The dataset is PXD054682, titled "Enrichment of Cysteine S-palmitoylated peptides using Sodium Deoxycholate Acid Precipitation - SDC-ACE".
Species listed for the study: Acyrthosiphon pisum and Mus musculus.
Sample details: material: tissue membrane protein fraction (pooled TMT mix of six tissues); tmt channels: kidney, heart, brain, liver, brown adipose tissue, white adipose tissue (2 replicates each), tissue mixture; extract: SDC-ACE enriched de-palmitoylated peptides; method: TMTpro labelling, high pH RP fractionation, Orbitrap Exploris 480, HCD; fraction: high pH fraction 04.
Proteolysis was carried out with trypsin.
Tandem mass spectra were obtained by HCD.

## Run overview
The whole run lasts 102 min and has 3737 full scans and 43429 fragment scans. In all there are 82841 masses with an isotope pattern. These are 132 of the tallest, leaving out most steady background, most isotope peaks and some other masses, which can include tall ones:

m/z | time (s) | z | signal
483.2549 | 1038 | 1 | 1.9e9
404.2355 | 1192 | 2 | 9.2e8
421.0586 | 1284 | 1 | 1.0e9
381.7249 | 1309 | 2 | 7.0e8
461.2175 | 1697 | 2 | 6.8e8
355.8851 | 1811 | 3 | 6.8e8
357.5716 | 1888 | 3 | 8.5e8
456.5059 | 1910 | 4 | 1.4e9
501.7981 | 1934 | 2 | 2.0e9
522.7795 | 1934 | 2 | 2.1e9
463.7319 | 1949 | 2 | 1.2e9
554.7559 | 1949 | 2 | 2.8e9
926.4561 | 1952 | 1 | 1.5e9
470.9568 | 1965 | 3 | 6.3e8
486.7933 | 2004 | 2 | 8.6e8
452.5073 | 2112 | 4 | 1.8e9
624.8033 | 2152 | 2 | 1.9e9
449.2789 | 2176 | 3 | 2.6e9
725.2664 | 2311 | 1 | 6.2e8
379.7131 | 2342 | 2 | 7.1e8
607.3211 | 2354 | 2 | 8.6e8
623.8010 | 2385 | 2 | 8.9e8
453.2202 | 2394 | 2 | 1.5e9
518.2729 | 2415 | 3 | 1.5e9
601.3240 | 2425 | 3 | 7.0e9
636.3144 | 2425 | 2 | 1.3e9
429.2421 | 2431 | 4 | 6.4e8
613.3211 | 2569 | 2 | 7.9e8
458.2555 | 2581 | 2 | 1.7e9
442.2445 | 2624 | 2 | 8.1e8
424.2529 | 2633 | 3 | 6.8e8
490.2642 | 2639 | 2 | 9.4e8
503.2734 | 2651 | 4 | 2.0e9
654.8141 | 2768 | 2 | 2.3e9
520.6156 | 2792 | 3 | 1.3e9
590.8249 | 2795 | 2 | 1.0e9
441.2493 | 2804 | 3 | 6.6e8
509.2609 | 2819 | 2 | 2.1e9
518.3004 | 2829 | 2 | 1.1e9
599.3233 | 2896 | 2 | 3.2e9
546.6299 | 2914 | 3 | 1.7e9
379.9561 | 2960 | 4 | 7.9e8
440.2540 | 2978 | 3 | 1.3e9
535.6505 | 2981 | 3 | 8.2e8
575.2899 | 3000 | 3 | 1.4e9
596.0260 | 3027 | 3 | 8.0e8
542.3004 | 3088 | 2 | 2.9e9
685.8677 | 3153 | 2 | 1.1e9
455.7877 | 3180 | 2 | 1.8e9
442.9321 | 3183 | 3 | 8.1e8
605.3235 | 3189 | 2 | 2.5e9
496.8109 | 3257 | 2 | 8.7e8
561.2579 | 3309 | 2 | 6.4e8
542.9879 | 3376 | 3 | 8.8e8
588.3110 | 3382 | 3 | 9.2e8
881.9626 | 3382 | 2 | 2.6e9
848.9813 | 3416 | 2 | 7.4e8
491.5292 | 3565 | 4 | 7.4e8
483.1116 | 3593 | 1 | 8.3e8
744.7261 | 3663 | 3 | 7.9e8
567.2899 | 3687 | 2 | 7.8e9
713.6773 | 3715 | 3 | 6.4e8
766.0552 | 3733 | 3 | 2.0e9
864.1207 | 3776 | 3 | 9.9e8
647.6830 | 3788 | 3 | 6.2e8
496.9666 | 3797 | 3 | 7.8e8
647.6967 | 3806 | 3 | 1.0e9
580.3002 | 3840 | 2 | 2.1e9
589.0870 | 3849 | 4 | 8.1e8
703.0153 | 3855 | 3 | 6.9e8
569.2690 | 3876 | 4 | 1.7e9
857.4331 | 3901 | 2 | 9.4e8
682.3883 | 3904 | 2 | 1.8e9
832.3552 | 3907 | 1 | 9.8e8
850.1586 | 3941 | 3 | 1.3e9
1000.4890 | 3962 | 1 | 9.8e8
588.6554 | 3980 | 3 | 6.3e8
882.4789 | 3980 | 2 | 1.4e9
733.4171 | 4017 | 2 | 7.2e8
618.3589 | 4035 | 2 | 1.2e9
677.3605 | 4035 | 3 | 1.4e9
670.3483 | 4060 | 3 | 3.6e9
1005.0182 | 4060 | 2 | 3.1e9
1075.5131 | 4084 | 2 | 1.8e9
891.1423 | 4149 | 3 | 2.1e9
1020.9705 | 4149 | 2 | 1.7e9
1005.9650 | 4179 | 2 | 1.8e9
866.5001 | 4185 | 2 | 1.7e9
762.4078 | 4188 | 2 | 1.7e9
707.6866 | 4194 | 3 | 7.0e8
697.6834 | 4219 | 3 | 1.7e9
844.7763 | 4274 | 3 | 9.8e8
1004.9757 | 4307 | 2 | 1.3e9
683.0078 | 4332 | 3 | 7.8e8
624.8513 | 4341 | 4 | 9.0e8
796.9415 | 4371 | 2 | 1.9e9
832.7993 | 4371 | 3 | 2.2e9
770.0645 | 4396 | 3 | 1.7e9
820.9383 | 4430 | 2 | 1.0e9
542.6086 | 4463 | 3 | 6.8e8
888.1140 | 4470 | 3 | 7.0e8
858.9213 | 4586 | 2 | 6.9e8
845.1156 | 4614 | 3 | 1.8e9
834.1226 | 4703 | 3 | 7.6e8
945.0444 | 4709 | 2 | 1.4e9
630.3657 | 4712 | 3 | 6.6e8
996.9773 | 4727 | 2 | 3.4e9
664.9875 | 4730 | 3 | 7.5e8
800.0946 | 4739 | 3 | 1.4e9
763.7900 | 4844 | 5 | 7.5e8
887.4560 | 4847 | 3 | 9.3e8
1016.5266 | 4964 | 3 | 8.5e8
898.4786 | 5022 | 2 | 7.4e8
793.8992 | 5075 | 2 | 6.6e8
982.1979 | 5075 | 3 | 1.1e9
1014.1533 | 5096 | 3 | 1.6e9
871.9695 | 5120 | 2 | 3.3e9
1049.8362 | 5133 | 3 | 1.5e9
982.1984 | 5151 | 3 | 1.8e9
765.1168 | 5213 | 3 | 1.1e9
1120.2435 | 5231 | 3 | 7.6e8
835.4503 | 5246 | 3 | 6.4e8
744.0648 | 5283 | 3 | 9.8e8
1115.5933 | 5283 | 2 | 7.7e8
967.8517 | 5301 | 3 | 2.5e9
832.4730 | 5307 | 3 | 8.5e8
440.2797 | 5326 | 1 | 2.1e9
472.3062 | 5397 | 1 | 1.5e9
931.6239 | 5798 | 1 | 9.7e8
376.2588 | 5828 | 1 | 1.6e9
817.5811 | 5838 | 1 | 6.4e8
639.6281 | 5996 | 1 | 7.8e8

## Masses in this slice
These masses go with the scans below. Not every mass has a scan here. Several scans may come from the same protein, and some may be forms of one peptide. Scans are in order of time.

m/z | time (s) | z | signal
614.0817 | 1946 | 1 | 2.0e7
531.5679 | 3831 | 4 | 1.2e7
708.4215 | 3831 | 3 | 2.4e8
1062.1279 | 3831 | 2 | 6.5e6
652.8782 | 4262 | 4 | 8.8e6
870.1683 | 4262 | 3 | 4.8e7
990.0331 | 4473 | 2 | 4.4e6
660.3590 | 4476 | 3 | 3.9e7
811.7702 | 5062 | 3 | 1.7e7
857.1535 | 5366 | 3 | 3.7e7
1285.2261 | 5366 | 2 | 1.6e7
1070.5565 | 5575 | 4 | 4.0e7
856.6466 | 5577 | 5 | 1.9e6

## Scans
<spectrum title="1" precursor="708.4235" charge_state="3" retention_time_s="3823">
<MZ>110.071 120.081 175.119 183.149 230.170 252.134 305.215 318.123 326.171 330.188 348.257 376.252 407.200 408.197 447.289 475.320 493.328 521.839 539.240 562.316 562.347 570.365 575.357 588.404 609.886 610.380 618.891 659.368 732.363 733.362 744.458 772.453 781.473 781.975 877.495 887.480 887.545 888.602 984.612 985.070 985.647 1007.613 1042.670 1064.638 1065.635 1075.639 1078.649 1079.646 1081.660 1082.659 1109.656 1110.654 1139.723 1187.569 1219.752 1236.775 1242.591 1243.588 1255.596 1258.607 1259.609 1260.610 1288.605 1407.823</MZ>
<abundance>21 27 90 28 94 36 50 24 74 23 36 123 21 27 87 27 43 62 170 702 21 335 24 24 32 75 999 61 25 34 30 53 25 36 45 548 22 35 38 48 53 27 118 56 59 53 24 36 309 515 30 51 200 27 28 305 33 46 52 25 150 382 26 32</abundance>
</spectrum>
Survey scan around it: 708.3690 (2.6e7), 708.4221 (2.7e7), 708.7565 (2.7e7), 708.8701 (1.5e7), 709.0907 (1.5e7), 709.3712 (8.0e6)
Fragment ions: 175.119 [y1+ +R]; 888.602 [y5+]; 985.647 [y6+ +P]; 493.328 [y6++]; 1042.670 [y7+ +G]; 521.839 [y7++]; 1139.723 [y8+ +P]; 570.365 [y8++]; 1236.775 [y9+ +P]; 618.891 [y9++]; 781.473 [y12++ +PID]; 376.252 [b1+ +[TMTpro]-A]; 447.289 [b2+ +A]; 562.316 [b3+ +D]; 659.368 [b4+ +P]; 772.453 [b5+ +I]; 887.480 [b6+ +D]; 1219.752 [y9-NH3+]; 610.380 [y9-NH3++]; 348.257 [a1+]; 744.458 [a5+]; 252.134 [int PPG]; 326.171 [int DPI]; 305.215 [whole tag]; 781.975 [y12++ isotope]
Match: [TMTpro]-AADPIDPPGPPAK[TMTpro]IR (secure)
Source protein: Titin (Ttn, A2ASS6)

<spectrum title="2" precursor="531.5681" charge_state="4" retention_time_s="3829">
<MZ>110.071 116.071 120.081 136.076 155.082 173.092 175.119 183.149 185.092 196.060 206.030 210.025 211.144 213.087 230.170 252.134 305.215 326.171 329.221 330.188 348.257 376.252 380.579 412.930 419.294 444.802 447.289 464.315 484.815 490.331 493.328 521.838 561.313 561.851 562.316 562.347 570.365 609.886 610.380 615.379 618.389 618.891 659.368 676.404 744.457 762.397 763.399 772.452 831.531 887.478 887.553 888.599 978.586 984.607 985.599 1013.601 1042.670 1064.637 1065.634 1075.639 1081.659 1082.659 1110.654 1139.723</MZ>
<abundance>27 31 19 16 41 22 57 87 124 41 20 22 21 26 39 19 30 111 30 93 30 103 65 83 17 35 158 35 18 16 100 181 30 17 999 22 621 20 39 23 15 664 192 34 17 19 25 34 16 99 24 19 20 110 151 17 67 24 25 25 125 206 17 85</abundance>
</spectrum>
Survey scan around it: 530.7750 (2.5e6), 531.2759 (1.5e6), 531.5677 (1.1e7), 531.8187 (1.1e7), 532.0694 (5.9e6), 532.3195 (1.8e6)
Same neutral mass as scan 1, at another charge and at about the same time. The peaks in common include that scan's y1+, y5+, y6++, y7+, y7++, y8+, y8++ and y9++.
Fragment ions: 175.119 [y1+ +R]; 888.599 [y5+]; 444.802 [y5++]; 493.328 [y6++ +P]; 329.221 [y6+++]; 1042.670 [y7+ +G]; 521.838 [y7++]; 1139.723 [y8+ +P]; 570.365 [y8++]; 380.579 [y8+++]; 618.891 [y9++ +P]; 412.930 [y9+++]; 676.404 [y10++ +D]; 376.252 [b1+ +[TMTpro]-A]; 447.289 [b2+ +A]; 562.316 [b3+ +D]; 659.368 [b4+ +P]; 772.452 [b5+ +I]; 887.478 [b6+ +D]; 484.815 [y6-NH3++]; 561.851 [y8-NH3++]; 610.380 [y9-NH3++]; 348.257 [a1+]; 419.294 [a2+]; 744.457 [a5+]; 155.082 [int PG]; 183.149 [int PI-CO]; 185.092 [int DP-CO]; 211.144 [int PI]; 213.087 [int DP]; 252.134 [int PPG]; 326.171 [int DPI]; 305.215 [whole tag]
Match: [TMTpro]-AADPIDPPGPPAK[TMTpro]IR (secure)
Source protein: Titin (Ttn, A2ASS6)

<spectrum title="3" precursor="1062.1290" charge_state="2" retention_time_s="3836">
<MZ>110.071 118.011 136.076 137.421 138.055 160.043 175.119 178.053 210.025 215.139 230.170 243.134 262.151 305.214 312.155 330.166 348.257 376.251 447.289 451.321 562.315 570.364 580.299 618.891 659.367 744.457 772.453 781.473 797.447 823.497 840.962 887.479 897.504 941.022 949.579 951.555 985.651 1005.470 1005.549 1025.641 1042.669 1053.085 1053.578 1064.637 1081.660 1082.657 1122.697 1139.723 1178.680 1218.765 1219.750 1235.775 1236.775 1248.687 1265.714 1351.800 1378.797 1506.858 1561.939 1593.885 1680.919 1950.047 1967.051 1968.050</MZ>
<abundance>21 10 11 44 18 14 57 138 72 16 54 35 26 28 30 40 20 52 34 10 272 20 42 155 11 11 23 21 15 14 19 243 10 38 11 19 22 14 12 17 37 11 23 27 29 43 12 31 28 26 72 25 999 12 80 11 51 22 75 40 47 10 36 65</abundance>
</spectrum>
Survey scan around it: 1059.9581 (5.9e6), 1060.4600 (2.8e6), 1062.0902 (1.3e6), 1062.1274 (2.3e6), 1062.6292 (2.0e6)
The same neutral mass as scan 2, in a different charge state and at about the same time. The peaks in common include scan 2's b4+, b5+, b6+, y1+, y7+, y8+, y8++ and y9++.
Fragment ions: 175.119 [y1+ +R]; 985.651 [y6+]; 1042.669 [y7+ +G]; 1139.723 [y8+ +P]; 570.364 [y8++]; 1236.775 [y9+ +P]; 618.891 [y9++]; 1351.800 [y10+ +D]; 1561.939 [y12+ +PI]; 781.473 [y12++]; 376.251 [b1+ +[TMTpro]-A]; 447.289 [b2+ +A]; 562.315 [b3+ +D]; 659.367 [b4+ +P]; 772.453 [b5+ +I]; 887.479 [b6+ +D]; 1025.641 [y7-NH3+]; 1122.697 [y8-NH3+]; 1219.750 [y9-NH3+]; 348.257 [a1+]; 744.457 [a5+]; 305.214 [whole tag]
Match: [TMTpro]-AADPIDPPGPPAK[TMTpro]IR (secure)
Source protein: Titin (Ttn, A2ASS6)

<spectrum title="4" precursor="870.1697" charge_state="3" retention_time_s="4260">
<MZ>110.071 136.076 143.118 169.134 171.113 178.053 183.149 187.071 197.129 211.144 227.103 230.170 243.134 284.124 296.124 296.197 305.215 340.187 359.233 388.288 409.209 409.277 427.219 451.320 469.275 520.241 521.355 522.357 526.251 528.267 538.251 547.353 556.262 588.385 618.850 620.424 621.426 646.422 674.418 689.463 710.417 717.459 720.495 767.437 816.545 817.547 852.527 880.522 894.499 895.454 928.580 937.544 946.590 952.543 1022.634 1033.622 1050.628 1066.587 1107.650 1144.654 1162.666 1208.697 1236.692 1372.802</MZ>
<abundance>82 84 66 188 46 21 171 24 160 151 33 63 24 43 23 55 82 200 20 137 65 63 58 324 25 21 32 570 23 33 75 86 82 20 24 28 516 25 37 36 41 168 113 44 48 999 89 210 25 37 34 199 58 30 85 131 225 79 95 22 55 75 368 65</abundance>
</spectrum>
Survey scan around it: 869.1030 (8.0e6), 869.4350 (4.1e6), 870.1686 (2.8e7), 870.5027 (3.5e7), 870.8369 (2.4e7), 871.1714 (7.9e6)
Fragment ions: 451.320 [y1+ +K[TMTpro]]; 522.357 [y2+ +A]; 621.426 [y3+ +V]; 720.495 [y4+ +V]; 817.547 [y5+ +P]; 409.277 [y5++]; 946.590 [y6+ +E]; 1033.622 [y7+ +S]; 1162.666 [y8+ +E]; 1372.802 [y10+ +PL]; 171.113 [b2+ +AV]; 717.459 [b4+ +NK[TMTpro]]; 359.233 [b4++]; 880.522 [b5+ +Y]; 937.544 [b6+ +G]; 469.275 [b6++]; 1050.628 [b7+ +I]; 1107.650 [b8+ +G]; 1236.692 [b9+ +E]; 618.850 [b9++]; 928.580 [y6-H2O+]; 1144.654 [y8-H2O+]; 143.118 [a2+]; 689.463 [a4+]; 852.527 [a5+]; 1022.634 [a7+]; 1208.697 [a9+]; 169.134 [int PV-CO]; 183.149 [int PL-CO]; 187.071 [int GE]; 197.129 [int PV]; 211.144 [int PL]; 227.103 [int EP]; 243.134 [int LE]; 284.124 [int GEP]; 296.197 [int PVV]; 340.187 [int EPL]; 427.219 [int PLES]; 547.353 [int NK[TMTpro]]; 556.262 [int PLESE]; 646.422 [int VNK[TMTpro]]; 710.417 [int NK[TMTpro]Y]; 767.437 [int NK[TMTpro]YG]; 136.076 [imm(Y)]; 305.215 [whole tag]
Match: AVNK[TMTpro]YGIGEPLESEPVVAK[TMTpro] (secure)
Source protein: Titin (Ttn, A2ASS6)

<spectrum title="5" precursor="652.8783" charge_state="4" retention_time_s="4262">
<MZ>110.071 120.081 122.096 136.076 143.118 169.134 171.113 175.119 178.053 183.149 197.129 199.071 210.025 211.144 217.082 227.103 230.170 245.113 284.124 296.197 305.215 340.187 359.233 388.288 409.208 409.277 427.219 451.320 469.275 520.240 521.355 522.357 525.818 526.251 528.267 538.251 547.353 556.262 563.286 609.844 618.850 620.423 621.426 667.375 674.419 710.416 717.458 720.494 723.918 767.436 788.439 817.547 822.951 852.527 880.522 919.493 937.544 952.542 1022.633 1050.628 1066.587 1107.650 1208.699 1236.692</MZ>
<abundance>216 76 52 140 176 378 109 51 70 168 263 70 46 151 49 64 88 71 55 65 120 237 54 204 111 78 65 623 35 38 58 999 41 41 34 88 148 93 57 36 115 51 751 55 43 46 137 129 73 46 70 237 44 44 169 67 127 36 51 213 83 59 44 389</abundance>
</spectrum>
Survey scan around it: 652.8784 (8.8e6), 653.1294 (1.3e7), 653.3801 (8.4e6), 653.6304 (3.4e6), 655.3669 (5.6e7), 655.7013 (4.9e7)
Same neutral mass as scan 4, at another charge and at about the same time. Shared peaks include scan 4's b9+, b9++, y1+, y2+, y3+, y4+, y5+ and y5++.
Fragment ions: 451.320 [y1+ +K[TMTpro]]; 522.357 [y2+ +A]; 621.426 [y3+ +V]; 720.494 [y4+ +V]; 817.547 [y5+ +P]; 409.277 [y5++]; 171.113 [b2+ +AV]; 717.458 [b4+ +NK[TMTpro]]; 359.233 [b4++]; 880.522 [b5+ +Y]; 937.544 [b6+ +G]; 469.275 [b6++]; 1050.628 [b7+ +I]; 525.818 [b7++]; 1107.650 [b8+ +G]; 1236.692 [b9+ +E]; 618.850 [b9++]; 667.375 [b10++ +P]; 723.918 [b11++ +L]; 788.439 [b12++ +E]; 609.844 [b9-H2O++]; 822.951 [b13-H2O++]; 143.118 [a2+]; 852.527 [a5+]; 1022.633 [a7+]; 1208.699 [a9+]; 169.134 [int PV-CO]; 183.149 [int PL-CO]; 197.129 [int PV]; 199.071 [int ES-H2O]; 211.144 [int PL]; 217.082 [int ES]; 227.103 [int EP]; 284.124 [int GEP]; 296.197 [int PVV]; 340.187 [int EPL]; 427.219 [int PLES]; 547.353 [int NK[TMTpro]]; 556.262 [int PLESE]; 710.416 [int NK[TMTpro]Y]; 767.436 [int NK[TMTpro]YG]; 136.076 [imm(Y)]; 305.215 [whole tag]
Match: AVNK[TMTpro]YGIGEPLESEPVVAK[TMTpro] (secure)
Source protein: Titin (Ttn, A2ASS6)

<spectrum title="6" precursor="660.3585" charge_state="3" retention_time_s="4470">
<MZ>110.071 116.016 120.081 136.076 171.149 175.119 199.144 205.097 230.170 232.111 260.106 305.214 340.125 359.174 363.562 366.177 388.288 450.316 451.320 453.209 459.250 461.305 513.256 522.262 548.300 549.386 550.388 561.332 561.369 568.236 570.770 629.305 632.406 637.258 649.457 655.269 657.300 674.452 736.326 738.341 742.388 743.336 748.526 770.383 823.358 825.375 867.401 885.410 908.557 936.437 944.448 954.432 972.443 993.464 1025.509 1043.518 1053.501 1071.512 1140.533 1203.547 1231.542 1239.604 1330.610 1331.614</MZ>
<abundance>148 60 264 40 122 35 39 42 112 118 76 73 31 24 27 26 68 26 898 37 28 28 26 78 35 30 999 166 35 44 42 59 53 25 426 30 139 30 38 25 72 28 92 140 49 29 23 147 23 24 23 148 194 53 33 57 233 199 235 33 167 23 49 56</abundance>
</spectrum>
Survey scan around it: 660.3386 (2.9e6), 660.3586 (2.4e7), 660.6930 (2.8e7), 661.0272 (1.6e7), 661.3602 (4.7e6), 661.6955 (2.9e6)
Fragment ions: 451.320 [y1+ +K[TMTpro]]; 550.388 [y2+ +V]; 649.457 [y3+ +V]; 748.526 [y4+ +V]; 908.557 [y5+ +C[Carbamidomethyl]]; 205.097 [b2+ +FG]; 657.300 [b6+]; 770.383 [b7+ +I]; 885.410 [b8+ +D]; 972.443 [b9+ +S]; 1071.512 [b10+ +V]; 1231.542 [b11+ +C[Carbamidomethyl]]; 1330.610 [b12+ +V]; 867.401 [b8-H2O+]; 954.432 [b9-H2O+]; 1053.501 [b10-H2O+]; 629.305 [a6+]; 742.388 [a7+]; 944.448 [a9+]; 1043.518 [a10+]; 1203.547 [a11+]; 171.149 [int VV-CO]; 199.144 [int VV]; 232.111 [int VC[Carbamidomethyl]-CO]; 260.106 [int VC[Carbamidomethyl]]; 340.125 [int SDH]; 359.174 [int VC[Carbamidomethyl]V]; 366.177 [int DHI]; 453.209 [int ISDH]; 110.071 [imm(H)]; 120.081 [imm(F)]; 305.214 [whole tag]; 1331.614 [b12+ isotope]
Match: FGISDHIDSVC[Carbamidomethyl]VVVK[TMTpro] (secure)
Source protein: Titin (Ttn, A2ASS6)

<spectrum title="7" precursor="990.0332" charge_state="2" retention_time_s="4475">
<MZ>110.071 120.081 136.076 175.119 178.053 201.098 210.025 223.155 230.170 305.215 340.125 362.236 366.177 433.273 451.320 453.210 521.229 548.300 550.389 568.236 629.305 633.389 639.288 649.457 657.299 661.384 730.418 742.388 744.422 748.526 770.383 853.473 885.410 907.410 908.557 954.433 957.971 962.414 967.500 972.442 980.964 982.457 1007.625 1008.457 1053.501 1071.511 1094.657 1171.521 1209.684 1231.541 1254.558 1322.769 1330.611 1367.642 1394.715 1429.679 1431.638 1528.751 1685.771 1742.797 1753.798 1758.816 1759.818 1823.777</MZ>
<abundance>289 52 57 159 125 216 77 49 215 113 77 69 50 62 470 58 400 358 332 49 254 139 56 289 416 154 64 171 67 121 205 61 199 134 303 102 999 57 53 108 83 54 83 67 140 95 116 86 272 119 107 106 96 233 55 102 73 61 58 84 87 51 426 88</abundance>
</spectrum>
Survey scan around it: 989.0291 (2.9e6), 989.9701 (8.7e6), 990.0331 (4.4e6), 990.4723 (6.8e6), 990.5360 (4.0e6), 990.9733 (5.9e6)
The same neutral mass as scan 6, in a different charge state and at about the same time. The peaks in common include scan 6's b10+, b11+, b12+, y1+, y2+, y3+, y4+ and y5+.
Fragment ions: 451.320 [y1+ +K[TMTpro]]; 550.389 [y2+ +V]; 649.457 [y3+ +V]; 748.526 [y4+ +V]; 908.557 [y5+ +C[Carbamidomethyl]]; 1007.625 [y6+ +V]; 1094.657 [y7+ +S]; 1209.684 [y8+ +D]; 1322.769 [y9+ +I]; 730.418 [y10++ +H]; 657.299 [b6+]; 770.383 [b7+ +I]; 885.410 [b8+ +D]; 972.442 [b9+ +S]; 1071.511 [b10+ +V]; 1231.541 [b11+ +C[Carbamidomethyl]]; 1330.611 [b12+ +V]; 1429.679 [b13+ +V]; 1528.751 [b14+ +V]; 639.288 [b6-H2O+]; 954.433 [b9-H2O+]; 1053.501 [b10-H2O+]; 629.305 [a6+]; 742.388 [a7+]; 340.125 [int SDH]; 366.177 [int DHI]; 453.210 [int ISDH]; 110.071 [imm(H)]; 120.081 [imm(F)]; 305.215 [whole tag]
Match: FGISDHIDSVC[Carbamidomethyl]VVVK[TMTpro] (secure)
Source protein: Titin (Ttn, A2ASS6)

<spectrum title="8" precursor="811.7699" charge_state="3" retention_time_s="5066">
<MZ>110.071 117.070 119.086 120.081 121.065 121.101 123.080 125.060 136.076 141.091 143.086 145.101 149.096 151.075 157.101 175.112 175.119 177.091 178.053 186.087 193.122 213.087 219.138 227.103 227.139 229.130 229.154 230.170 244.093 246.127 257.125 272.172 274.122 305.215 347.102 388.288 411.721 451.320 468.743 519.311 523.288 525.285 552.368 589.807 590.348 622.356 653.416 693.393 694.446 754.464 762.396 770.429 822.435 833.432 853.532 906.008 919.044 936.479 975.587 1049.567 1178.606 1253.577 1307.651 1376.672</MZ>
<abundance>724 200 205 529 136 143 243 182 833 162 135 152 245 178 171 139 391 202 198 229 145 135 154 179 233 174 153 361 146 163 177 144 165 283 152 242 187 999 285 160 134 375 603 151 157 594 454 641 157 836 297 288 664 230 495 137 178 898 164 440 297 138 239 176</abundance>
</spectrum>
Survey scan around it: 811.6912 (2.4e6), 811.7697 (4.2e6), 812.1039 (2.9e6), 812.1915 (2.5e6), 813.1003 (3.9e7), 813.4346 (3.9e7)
Fragment ions: 451.320 [y1+ +K[TMTpro]]; 552.368 [y2+ +T]; 653.416 [y3+ +T]; 754.464 [y4+ +T]; 853.532 [y5+ +V]; 523.288 [b2+ +[TMTpro]-SM]; 622.356 [b3+ +V]; 693.393 [b4+ +A]; 822.435 [b5+ +E]; 936.479 [b6+ +N]; 1049.567 [b7+ +L]; 1178.606 [b8+ +E]; 1307.651 [b9+ +E]; 305.215 [whole tag]
Match: [TMTpro]-SMVAENLEEC[Carbamidomethyl]IVTTTK[TMTpro] (secure)
Source protein: Titin (Ttn, A2ASS6)

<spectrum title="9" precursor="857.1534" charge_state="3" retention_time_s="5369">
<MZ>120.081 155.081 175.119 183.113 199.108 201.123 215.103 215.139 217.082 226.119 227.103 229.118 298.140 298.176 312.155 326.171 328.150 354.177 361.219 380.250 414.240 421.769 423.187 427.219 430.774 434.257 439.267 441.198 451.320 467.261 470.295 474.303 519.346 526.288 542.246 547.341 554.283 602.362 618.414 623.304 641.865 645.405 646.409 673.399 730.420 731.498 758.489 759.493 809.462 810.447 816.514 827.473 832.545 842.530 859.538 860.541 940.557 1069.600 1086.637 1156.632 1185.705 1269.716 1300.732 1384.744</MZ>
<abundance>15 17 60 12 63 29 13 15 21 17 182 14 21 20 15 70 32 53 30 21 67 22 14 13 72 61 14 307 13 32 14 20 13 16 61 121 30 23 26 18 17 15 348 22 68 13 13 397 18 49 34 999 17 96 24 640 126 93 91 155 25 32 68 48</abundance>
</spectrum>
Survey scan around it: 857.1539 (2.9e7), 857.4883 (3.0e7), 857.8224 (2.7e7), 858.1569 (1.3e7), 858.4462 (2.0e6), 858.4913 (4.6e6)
Fragment ions: 175.119 [y1+ +R]; 361.219 [y3+ +SV]; 474.303 [y4+ +I]; 602.362 [y5+ +Q]; 673.399 [y6+ +A]; 730.420 [y7+ +G]; 827.473 [y8+ +P]; 414.240 [y8++]; 940.557 [y9+ +I]; 1069.600 [y10+ +E]; 1156.632 [y11+ +S]; 1269.716 [y12+ +L]; 1384.744 [y13+ +D]; 434.257 [b1+ +[TMTpro]-E]; 547.341 [b2+ +L]; 646.409 [b3+ +V]; 759.493 [b4+ +I]; 860.541 [b5+ +T]; 1086.637 [b7+ +PE]; 1185.705 [b8+ +V]; 1300.732 [b9+ +D]; 809.462 [y8-H2O+]; 810.447 [y8-NH3+]; 842.530 [b5-H2O+]; 519.346 [a2+]; 618.414 [a3+]; 731.498 [a4+]; 832.545 [a5+]; 155.081 [int PG]; 183.113 [int LS-H2O]; 199.108 [int TP]; 201.123 [int LS]; 215.103 [int VD]; 215.139 [int IT]; 217.082 [int SE]; 226.119 [int PGA]; 227.103 [int PE]; 229.118 [int EV]; 326.171 [int PEV]; 328.150 [int TPE]; 354.177 [int PGAQ]; 427.219 [int TPEV]; 441.198 [int PEVD]; 467.261 [int PGAQI]; 554.283 [int PEVDL]
Match: [TMTpro]-ELVITPEVDLSEIPGAQISVR (secure)
Source protein: Titin (Ttn, A2ASS6)

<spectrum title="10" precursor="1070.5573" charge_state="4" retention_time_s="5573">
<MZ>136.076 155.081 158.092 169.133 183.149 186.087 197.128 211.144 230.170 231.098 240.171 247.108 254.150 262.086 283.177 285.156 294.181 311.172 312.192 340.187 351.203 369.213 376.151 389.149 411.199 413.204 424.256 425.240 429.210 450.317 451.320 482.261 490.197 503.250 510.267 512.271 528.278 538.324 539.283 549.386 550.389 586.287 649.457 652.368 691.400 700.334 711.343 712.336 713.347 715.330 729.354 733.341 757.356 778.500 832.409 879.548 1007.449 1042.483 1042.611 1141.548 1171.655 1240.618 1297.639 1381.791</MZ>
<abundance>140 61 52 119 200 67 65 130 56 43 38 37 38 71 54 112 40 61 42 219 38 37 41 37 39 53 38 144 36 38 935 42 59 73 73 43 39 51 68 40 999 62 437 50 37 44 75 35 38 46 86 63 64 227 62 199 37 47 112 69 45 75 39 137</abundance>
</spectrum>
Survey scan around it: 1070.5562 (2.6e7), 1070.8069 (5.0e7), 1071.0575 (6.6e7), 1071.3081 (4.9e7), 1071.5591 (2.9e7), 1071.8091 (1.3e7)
Fragment ions: 451.320 [y1+ +K[TMTpro]]; 550.389 [y2+ +V]; 649.457 [y3+ +V]; 778.500 [y4+ +E]; 879.548 [y5+ +T]; 1042.611 [y6+ +Y]; 1171.655 [y7+ +E]; 1381.791 [y9+ +PL]; 691.400 [y9++]; 186.087 [b2+ +NA]; 285.156 [b3+ +V]; 429.210 [b5+ +GS]; 528.278 [b6+ +V]; 729.354 [b8+ +SN]; 1042.483 [b11+ +PSE]; 1141.548 [b12+ +V]; 1240.618 [b13+ +V]; 1297.639 [b14+ +G]; 411.199 [b5-H2O+]; 510.267 [b6-H2O+]; 711.343 [b8-H2O+]; 158.092 [a2+]; 155.081 [int GP]; 169.133 [int PV-CO]; 183.149 [int PI-CO]; 197.128 [int PV]; 211.144 [int PI]; 231.098 [int TE]; 254.150 [int VGP]; 262.086 [int TC[Carbamidomethyl]]; 294.181 [int PIT-H2O]; 311.172 [int GGPV]; 312.192 [int PIT]; 340.187 [int PLE]; 369.213 [int GPIT]; 389.149 [int C[Carbamidomethyl]ID]; 413.204 [int PSEV]; 425.240 [int PVID]; 490.197 [int TC[Carbamidomethyl]ID]; 503.250 [int PLEY]; 512.271 [int PSEVV]; 538.324 [int PVIDL]; 700.334 [int PITC[Carbamidomethyl]ID]; 733.341 [int PLEYTE]; 136.076 [imm(Y)]
Match: NAVGSVSNPSEVVGPITC[Carbamidomethyl]IDSYGGPVIDLPLEYTEVVK[TMTpro] (probable)
Source protein: Titin (Ttn, A2ASS6)

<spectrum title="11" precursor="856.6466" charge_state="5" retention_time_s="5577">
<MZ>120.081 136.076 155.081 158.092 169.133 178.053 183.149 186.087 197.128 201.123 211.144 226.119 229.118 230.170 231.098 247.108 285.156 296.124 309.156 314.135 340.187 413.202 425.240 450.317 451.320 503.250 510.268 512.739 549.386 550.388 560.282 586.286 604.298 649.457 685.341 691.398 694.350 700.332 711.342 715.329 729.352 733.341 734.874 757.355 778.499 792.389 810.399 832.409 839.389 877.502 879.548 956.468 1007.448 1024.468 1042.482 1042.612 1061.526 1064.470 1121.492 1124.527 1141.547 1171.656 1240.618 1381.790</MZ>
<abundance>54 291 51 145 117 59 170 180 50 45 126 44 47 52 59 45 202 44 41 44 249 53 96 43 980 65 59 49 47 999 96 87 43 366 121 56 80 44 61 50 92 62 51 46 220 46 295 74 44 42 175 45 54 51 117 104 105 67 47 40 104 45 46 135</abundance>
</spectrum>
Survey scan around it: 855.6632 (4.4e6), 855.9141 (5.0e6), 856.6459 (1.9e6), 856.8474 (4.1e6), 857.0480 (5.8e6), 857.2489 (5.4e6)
The same neutral mass as scan 10, at another charge and at about the same time. Shared peaks include that scan's y2+, y3+, y4+, y5+, y6+, y7+, y9+ and y9++.
Fragment ions: 451.320 [y1+ +K[TMTpro]]; 550.388 [y2+ +V]; 649.457 [y3+ +V]; 778.499 [y4+ +E]; 879.548 [y5+ +T]; 1042.612 [y6+ +Y]; 1171.656 [y7+ +E]; 1381.790 [y9+ +PL]; 691.398 [y9++]; 186.087 [b2+ +NA]; 285.156 [b3+ +V]; 729.352 [b8+]; 1042.482 [b11+ +PSE]; 1141.547 [b12+ +V]; 1240.618 [b13+ +V]; 510.268 [b6-H2O+]; 711.342 [b8-H2O+]; 1024.468 [b11-H2O+]; 1124.527 [b12-NH3+]; 158.092 [a2+]; 155.081 [int GP]; 169.133 [int PV-CO]; 183.149 [int PI-CO]; 197.128 [int PV]; 201.123 [int EV-CO]; 211.144 [int PI]; 229.118 [int EV]; 231.098 [int TE]; 296.124 [int PSE-H2O]; 314.135 [int PSE]; 340.187 [int PLE]; 413.202 [int PSEV]; 425.240 [int PVID]; 503.250 [int PLEY]; 604.298 [int PLEYT]; 700.332 [int PITC[Carbamidomethyl]ID]; 733.341 [int PLEYTE]; 136.076 [imm(Y)]
Match: NAVGSVSNPSEVVGPITC[Carbamidomethyl]IDSYGGPVIDLPLEYTEVVK[TMTpro] (probable)
Source protein: Titin (Ttn, A2ASS6)

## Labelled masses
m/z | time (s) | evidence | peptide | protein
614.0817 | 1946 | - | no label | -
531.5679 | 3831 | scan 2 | [TMTpro]-AADPIDPPGPPAK[TMTpro]IR | Ttn
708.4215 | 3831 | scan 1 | [TMTpro]-AADPIDPPGPPAK[TMTpro]IR | Ttn
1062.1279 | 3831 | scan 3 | [TMTpro]-AADPIDPPGPPAK[TMTpro]IR | Ttn
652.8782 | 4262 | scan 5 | AVNK[TMTpro]YGIGEPLESEPVVAK[TMTpro] | Ttn
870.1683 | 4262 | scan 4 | AVNK[TMTpro]YGIGEPLESEPVVAK[TMTpro] | Ttn
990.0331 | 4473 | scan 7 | FGISDHIDSVC[Carbamidomethyl]VVVK[TMTpro] | Ttn
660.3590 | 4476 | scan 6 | FGISDHIDSVC[Carbamidomethyl]VVVK[TMTpro] | Ttn
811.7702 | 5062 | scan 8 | [TMTpro]-SMVAENLEEC[Carbamidomethyl]IVTTTK[TMTpro] | Ttn
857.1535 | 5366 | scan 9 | [TMTpro]-ELVITPEVDLSEIPGAQISVR | Ttn
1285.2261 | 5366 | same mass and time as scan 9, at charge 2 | [TMTpro]-ELVITPEVDLSEIPGAQISVR | Ttn
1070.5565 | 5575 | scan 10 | NAVGSVSNPSEVVGPITC[Carbamidomethyl]IDSYGGPVIDLPLEYTEVVK[TMTpro] | Ttn
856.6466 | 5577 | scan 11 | NAVGSVSNPSEVVGPITC[Carbamidomethyl]IDSYGGPVIDLPLEYTEVVK[TMTpro] | Ttn

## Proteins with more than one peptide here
- Scans 1, 2, 3, 4, 5, 6, 7, 8, 9, 10 and 11: 6 peptides of Titin (Ttn, A2ASS6). These scans cover residues 28439-28453, 28635-28672, 28803-28818, 28831-28849, 28949-28963 and 29345-29365 of its 35213 residues.